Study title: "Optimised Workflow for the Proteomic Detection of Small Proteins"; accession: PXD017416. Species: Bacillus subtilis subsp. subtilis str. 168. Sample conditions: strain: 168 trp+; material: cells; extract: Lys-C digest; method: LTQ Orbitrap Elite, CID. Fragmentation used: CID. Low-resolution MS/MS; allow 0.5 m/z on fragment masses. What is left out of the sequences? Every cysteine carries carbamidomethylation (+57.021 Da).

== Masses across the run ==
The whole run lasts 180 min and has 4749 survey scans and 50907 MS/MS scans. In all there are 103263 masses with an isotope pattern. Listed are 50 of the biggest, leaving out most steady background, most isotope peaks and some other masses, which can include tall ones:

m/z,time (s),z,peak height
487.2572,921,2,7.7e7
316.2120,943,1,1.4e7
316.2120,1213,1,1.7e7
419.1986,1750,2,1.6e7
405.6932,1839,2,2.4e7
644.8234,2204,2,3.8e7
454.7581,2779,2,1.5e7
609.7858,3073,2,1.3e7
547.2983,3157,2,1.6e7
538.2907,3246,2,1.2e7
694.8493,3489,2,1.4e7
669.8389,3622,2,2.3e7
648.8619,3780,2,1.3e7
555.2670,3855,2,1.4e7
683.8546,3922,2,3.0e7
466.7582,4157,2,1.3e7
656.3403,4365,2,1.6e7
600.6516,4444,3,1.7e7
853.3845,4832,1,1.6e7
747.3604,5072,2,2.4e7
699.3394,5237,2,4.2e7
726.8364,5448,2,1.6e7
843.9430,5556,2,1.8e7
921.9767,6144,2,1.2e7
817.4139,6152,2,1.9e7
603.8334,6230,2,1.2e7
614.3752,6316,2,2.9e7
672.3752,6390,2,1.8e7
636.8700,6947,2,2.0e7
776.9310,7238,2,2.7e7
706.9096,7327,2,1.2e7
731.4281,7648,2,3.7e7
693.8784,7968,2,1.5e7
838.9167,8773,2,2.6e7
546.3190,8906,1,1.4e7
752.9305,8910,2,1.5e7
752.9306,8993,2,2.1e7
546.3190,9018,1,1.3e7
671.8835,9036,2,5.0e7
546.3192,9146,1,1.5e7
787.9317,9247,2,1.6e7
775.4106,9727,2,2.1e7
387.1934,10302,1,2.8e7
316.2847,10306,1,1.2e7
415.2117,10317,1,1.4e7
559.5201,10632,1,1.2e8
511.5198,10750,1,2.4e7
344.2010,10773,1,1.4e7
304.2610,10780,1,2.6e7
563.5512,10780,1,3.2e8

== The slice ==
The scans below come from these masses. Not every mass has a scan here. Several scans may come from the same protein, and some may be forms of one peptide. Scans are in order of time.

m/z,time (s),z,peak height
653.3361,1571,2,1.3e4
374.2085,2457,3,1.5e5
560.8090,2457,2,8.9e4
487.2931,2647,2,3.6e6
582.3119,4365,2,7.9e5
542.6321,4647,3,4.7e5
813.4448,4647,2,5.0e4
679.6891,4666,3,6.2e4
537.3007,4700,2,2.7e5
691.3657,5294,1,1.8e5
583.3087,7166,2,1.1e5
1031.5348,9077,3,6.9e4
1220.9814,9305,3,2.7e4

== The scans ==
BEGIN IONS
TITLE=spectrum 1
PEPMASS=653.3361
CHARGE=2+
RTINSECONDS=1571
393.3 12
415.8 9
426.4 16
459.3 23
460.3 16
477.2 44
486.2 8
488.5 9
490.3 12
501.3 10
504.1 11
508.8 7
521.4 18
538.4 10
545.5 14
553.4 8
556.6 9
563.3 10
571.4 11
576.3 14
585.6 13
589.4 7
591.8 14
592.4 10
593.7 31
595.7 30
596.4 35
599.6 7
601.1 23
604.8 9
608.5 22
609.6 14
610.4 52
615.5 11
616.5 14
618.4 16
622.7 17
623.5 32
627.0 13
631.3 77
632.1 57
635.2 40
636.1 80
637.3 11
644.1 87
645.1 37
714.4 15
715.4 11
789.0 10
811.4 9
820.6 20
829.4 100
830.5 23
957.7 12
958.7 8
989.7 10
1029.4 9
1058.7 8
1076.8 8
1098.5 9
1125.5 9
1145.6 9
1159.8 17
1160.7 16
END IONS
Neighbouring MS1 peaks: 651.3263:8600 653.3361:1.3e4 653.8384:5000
Top candidate: DTLRVEDQTTK [almost certain]
Annotation: 829.4 b7 | 644.1 prec-H2O++ | 477.2 y4 | 830.5 b7 iso1 | 459.3 y4-H2O | 820.6 y7 | 1159.8 b10 | 714.4 b6 | 545.5 y9++ | 585.6 b5 | 957.7 b8 | 592.4 y5 | 486.2 b4 | 1058.7 b9

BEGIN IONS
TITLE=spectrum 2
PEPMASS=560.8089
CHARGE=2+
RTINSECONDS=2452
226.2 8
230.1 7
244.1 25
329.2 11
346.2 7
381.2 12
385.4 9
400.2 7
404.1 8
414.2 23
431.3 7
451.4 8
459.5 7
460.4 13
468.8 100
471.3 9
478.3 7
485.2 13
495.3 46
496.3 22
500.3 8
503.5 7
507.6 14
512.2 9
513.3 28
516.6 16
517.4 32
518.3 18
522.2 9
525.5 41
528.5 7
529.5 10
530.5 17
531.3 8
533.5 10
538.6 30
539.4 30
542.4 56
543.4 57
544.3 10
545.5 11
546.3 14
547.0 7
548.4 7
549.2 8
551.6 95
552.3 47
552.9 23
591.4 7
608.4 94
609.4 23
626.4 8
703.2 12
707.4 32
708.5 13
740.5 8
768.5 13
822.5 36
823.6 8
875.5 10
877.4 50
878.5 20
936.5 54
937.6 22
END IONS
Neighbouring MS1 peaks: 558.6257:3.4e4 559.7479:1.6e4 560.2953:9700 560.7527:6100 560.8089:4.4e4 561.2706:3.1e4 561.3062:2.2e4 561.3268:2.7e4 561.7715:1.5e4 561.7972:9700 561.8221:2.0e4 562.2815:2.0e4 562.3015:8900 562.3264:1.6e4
Top candidate: ALNDVLNHPK [almost certain]
Annotation: 468.8 y8++ | 551.6 prec-H2O++ | 608.4 y5 | 936.5 y8 | 877.4 b8 | 495.3 y4 | 525.5 y9++ | 822.5 y7 | 707.4 y6 | 513.3 b5 | 244.1 y2 | 414.2 b4 | 937.6 y8 iso1 | 878.5 b8 iso1 | 708.5 y6 iso1 | 381.2 y3 | 226.2 y2-H2O | 626.4 b6 | 740.5 b7 | 823.6 y7 iso1 | 478.3 y4-NH3 | 591.4 y5-NH3

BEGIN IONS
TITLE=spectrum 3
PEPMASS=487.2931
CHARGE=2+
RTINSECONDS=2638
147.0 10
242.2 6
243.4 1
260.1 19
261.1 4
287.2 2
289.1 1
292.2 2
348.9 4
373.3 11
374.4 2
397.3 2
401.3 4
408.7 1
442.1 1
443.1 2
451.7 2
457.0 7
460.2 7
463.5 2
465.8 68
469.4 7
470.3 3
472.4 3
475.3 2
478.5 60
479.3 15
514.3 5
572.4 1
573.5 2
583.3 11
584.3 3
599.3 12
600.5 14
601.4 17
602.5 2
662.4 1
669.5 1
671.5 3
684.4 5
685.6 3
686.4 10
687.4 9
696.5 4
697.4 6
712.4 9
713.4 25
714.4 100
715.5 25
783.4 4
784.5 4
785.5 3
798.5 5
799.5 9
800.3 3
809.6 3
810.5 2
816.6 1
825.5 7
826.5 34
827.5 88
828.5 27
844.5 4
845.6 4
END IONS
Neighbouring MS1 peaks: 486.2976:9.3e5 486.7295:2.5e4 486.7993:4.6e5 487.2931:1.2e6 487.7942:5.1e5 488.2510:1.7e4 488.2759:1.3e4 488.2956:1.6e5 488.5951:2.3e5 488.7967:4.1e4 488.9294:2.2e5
Top candidate: (+43.01)-SRNLSIIK [highly likely]
Annotation: 714.4 b6 | 827.5 b7 | 478.5 prec-H2O++ | 826.5 y7-NH3 | 828.5 b7 iso1 | 715.5 b6 iso1 | 260.1 y2 | 601.4 b5 | 373.3 y3 | 583.3 b5-H2O | 686.4 a6 | 147.0 y1 | 799.5 a7 | 687.4 y6 | 825.5 y7-H2O | 697.4 b6-NH3 | 242.2 y2-H2O | 514.3 b4 | 401.3 b3 | 696.5 b6-H2O | 809.6 b7-H2O | 573.5 y5 | 602.5 b5 iso1 | 374.4 y3 iso1

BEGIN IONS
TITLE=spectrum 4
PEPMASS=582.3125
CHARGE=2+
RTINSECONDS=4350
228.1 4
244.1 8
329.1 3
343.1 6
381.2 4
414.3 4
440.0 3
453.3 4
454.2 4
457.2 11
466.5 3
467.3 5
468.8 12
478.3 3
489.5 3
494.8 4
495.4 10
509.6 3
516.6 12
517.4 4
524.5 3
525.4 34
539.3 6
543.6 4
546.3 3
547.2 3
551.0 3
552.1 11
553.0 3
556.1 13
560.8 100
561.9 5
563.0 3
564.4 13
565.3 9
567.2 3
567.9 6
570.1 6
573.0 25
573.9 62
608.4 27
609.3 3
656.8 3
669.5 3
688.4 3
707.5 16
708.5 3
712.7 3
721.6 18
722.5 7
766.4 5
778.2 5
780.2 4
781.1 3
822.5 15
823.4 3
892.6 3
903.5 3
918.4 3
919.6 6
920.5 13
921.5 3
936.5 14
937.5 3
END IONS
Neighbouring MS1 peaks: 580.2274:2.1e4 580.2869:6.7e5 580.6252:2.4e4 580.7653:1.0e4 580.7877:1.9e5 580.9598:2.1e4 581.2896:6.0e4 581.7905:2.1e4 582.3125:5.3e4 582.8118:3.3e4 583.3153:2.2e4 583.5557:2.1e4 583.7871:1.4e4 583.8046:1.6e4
Against scan 2, this peptide measures about 43.01 Da heavier. Recurring here: scan 2's y3, y4, y5, y6, y7, y8, y8++ and y9++. Shifted by that mass: scan 2's b4 to 457.2, b6 to 669.5, b8 to 920.5.
Top candidate: (+43.01)-ALNDVLNHPK [more likely than not]
Annotation: 525.4 y9++ | 608.4 y5 | 707.5 y6 | 822.5 y7 | 936.5 y8 | 920.5 b8 | 468.8 y8++ | 457.2 b4 | 495.4 y4 | 244.1 y2 | 539.3 b5-NH3 | 766.4 b7-NH3 | 381.2 y3 | 228.1 b2 | 937.5 y8 iso1 | 478.3 y4-NH3 | 669.5 b6 | 823.4 y7 iso1 | 708.5 y6 iso1 | 921.5 b8 iso1 | 609.3 y5 iso1

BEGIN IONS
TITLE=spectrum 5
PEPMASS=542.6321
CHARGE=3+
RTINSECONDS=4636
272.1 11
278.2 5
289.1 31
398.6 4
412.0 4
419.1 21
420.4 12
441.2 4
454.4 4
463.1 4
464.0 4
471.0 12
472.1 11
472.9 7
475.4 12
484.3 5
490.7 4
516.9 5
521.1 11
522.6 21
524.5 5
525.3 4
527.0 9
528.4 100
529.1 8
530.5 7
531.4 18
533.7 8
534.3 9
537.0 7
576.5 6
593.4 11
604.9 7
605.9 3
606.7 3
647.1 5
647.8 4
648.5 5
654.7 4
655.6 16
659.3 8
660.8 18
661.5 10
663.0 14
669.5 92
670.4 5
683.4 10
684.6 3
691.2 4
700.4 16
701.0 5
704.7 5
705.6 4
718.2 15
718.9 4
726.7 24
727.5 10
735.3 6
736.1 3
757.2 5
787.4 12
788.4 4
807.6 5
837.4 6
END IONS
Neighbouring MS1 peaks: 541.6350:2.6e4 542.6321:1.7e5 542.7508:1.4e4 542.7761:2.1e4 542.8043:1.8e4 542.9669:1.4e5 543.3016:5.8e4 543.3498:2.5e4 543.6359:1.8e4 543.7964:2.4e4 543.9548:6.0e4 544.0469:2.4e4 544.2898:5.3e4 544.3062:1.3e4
Top candidate: (+43.01)-LQRIERQLAGENR [highly likely]
Annotation: 669.5 b11++ | 289.1 y2 | 726.7 b12++ or y12-H2O++ | 475.4 y4 or b7-H2O++ | 420.4 b6++ | 787.4 y7 | 593.4 y10++ | 272.1 y2-NH3 | 683.4 b5 | 659.3 y6 | 788.4 y7 iso1 | 441.2 b3 | 684.6 b5 iso1

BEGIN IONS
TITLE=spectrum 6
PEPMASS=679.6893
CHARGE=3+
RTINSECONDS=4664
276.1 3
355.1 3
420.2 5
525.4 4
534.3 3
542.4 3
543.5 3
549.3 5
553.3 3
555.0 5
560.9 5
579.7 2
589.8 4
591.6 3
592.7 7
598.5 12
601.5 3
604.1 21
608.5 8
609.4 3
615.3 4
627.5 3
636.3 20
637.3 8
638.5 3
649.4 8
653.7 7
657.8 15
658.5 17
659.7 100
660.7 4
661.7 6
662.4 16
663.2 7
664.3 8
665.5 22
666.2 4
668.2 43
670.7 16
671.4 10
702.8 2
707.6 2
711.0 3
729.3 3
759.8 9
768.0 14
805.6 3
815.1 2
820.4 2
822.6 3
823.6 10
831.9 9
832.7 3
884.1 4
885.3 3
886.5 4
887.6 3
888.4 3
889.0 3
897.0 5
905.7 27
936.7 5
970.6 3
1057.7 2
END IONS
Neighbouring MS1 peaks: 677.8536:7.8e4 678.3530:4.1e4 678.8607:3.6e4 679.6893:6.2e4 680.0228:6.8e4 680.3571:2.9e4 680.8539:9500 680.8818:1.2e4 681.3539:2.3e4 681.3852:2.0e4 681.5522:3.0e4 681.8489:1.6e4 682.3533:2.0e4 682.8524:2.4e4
Top candidate: QVFQNEK(+43.01)ALNDVLNHPK [highly likely]
Annotation: 905.7 y15++ | 604.1 y15+++ | 768.0 y13++ | 831.9 y14++ | 560.9 y10++ | 525.4 y9++ | 711.0 y12++ | 729.3 b6-NH3 | 707.6 y6

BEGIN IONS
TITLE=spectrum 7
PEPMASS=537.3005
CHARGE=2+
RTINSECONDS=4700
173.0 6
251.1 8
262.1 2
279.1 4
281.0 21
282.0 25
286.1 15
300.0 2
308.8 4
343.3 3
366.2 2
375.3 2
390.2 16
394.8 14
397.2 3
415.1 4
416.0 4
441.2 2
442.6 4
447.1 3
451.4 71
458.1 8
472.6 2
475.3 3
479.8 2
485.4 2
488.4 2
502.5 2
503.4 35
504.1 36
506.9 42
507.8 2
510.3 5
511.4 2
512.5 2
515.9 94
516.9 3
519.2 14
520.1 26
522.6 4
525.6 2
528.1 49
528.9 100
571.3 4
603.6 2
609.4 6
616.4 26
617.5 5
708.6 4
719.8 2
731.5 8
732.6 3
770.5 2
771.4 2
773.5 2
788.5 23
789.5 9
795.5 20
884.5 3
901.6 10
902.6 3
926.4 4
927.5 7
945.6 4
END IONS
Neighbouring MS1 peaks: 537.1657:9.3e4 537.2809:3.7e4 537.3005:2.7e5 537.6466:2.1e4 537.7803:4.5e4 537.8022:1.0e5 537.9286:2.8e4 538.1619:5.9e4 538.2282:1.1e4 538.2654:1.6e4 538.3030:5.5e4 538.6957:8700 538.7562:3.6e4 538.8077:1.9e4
Top candidate: (+43.01)-ELGDIISRK [highly likely]
Annotation: 451.4 y8++ | 528.1 prec-H2O++ | 503.4 y4 | 616.4 y5 | 788.5 y7 | 390.2 y3 | 286.1 b2 | 394.8 y7++ | 901.6 y8 | 789.5 y7 iso1 | 458.1 b4 | 731.5 y6 | 927.5 b8 | 173.0 b1 | 617.5 y5 iso1 | 571.3 b5 | 308.8 y5++ | 343.3 b3 | 884.5 y8-NH3 | 732.6 y6 iso1 | 902.6 y8 iso1 | 770.5 y7-H2O

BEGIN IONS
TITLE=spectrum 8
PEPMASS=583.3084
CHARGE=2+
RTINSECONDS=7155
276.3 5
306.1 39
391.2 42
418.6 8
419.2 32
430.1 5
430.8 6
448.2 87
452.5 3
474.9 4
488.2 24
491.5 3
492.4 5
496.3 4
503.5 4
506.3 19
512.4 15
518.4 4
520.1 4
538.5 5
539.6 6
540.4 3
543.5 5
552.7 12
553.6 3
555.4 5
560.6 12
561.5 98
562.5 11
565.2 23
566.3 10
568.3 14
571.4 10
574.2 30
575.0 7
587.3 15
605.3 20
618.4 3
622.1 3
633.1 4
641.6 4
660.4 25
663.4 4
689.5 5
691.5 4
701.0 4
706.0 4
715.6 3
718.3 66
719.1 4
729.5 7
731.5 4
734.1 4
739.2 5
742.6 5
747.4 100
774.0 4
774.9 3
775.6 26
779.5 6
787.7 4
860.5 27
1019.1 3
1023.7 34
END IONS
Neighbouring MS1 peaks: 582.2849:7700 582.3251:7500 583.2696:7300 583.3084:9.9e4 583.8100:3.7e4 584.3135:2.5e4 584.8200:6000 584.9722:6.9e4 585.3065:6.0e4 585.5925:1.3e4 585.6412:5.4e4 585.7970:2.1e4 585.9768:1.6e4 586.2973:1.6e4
Top candidate: (+43.01)-VYISVLGDEK [highly likely]
Annotation: 747.4 y7 | 561.5 y5 | 448.2 y4 | 718.3 b6 | 391.2 y3 | 306.1 b2 | 1023.7 y9 | 419.2 b3 | 574.2 prec-H2O++ | 860.5 y8 | 775.6 b7 | 660.4 y6 | 488.2 b4-H2O | 605.3 b5 | 506.3 b4 | 587.3 b5-H2O | 512.4 y9++ | 562.5 y5 iso1 | 430.8 y8++ | 276.3 y2

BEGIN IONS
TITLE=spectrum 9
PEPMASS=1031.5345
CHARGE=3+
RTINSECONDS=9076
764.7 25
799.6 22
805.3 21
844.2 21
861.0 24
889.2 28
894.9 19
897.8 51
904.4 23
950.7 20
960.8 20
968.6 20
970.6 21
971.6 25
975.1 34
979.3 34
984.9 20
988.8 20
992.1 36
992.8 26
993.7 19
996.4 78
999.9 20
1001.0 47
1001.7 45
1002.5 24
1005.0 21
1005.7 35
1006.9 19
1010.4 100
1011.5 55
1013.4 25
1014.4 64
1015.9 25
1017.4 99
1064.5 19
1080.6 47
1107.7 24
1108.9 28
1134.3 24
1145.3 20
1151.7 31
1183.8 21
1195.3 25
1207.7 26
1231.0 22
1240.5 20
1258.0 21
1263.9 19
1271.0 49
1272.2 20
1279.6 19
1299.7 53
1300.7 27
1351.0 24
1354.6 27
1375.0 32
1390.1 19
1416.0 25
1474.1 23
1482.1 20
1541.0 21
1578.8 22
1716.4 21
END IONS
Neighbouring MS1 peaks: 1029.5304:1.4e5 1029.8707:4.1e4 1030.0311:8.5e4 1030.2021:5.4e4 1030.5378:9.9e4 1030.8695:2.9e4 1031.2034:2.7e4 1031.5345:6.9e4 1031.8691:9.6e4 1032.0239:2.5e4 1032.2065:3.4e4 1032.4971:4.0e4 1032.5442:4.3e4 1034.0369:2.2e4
Top candidate: (+43.01)-RYASALFDIANESAQLNQVEEELIVVK [less likely]
Annotation: 1299.7 y11 | 897.8 b16++ | 1080.6 b9 | 1375.0 b24++ | 1151.7 b10 | 1300.7 y11 iso1 | 971.6 y17++ | 1474.1 b26++ | 1541.0 y13

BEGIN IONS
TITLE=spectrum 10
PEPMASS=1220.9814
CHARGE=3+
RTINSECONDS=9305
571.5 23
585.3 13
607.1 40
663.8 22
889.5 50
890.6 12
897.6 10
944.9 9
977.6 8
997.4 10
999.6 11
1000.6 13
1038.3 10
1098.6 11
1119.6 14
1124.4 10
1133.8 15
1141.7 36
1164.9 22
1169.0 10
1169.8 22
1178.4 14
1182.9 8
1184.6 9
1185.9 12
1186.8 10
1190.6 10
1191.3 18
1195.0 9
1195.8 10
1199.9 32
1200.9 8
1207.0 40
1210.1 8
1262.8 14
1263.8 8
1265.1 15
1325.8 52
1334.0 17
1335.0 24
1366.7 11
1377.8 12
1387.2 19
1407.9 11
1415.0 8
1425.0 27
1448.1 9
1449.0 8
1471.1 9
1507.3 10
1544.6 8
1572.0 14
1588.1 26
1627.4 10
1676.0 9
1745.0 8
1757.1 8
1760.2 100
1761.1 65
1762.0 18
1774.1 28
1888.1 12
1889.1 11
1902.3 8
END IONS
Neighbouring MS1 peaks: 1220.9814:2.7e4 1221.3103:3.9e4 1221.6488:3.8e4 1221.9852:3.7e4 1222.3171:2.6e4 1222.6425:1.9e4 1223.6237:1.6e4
Top candidate: (+43.01)-LANVARQTEDAIVYSVKPLTDAEMLPLSQVFAK [less likely]
Annotation: 1760.2 y16 | 1761.1 y16 iso1 | 1325.8 b12 | 889.5 y8 | 607.1 b11++ | 1141.7 b10 | 1199.9 b22++ | 1774.1 b16 | 1588.1 b14 | 571.5 b10++ | 1164.9 b21++ | 663.8 b12++ | 1387.2 b25++ | 1191.3 b22-H2O++ | 1334.0 y12 | 1133.8 y10 | 1265.1 b23++ | 1119.6 y20++ | 1262.8 y11 | 1888.1 y17 | 890.6 y8 iso1 | 1407.9 b13-NH3 | 1889.1 y17 iso1 | 1195.8 b11-NH3 | 897.6 b8 | 1169.0 y21++ | 944.9 y17++ | 1263.8 y11 iso1 | 1902.3 b17 | 1757.1 b16-NH3

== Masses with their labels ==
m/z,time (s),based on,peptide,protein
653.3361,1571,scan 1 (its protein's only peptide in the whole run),DTLRVEDQTTK,ytpQ (rests on one peptide)
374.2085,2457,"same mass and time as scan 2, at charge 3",ALNDVLNHPK,atpH
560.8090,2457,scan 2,ALNDVLNHPK,atpH
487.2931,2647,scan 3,(+43.01)-SRNLSIIK,rpsD
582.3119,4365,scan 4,(+43.01)-ALNDVLNHPK (uncertain),"atpH, if the peptide is right"
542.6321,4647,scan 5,(+43.01)-LQRIERQLAGENR,atpH
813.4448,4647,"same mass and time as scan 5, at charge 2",(+43.01)-LQRIERQLAGENR,atpH
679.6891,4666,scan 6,QVFQNEK(+43.01)ALNDVLNHPK,atpH
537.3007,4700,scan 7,(+43.01)-ELGDIISRK,rbfA
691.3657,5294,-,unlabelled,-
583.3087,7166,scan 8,(+43.01)-VYISVLGDEK,rbfA
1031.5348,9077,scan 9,(+43.01)-RYASALFDIANESAQLNQVEEELIVVK (only a guess),"atpH, if the peptide is right"
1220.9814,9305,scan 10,(+43.01)-LANVARQTEDAIVYSVKPLTDAEMLPLSQVFAK (only a guess),"atpH, if the peptide is right"

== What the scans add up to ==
- Scans 2, 5 and 6: 3 peptides of ATP synthase subunit delta (atpH, P37811). These scans cover residues 36-52 and 169-181 of its 181 residues. Scans 4, 9 and 10 may belong here too.
- Scans 7 and 8: 2 peptides of Ribosome-binding factor A (rbfA, P32731). These scans cover residues 15-23 and 48-57 of its 117 residues.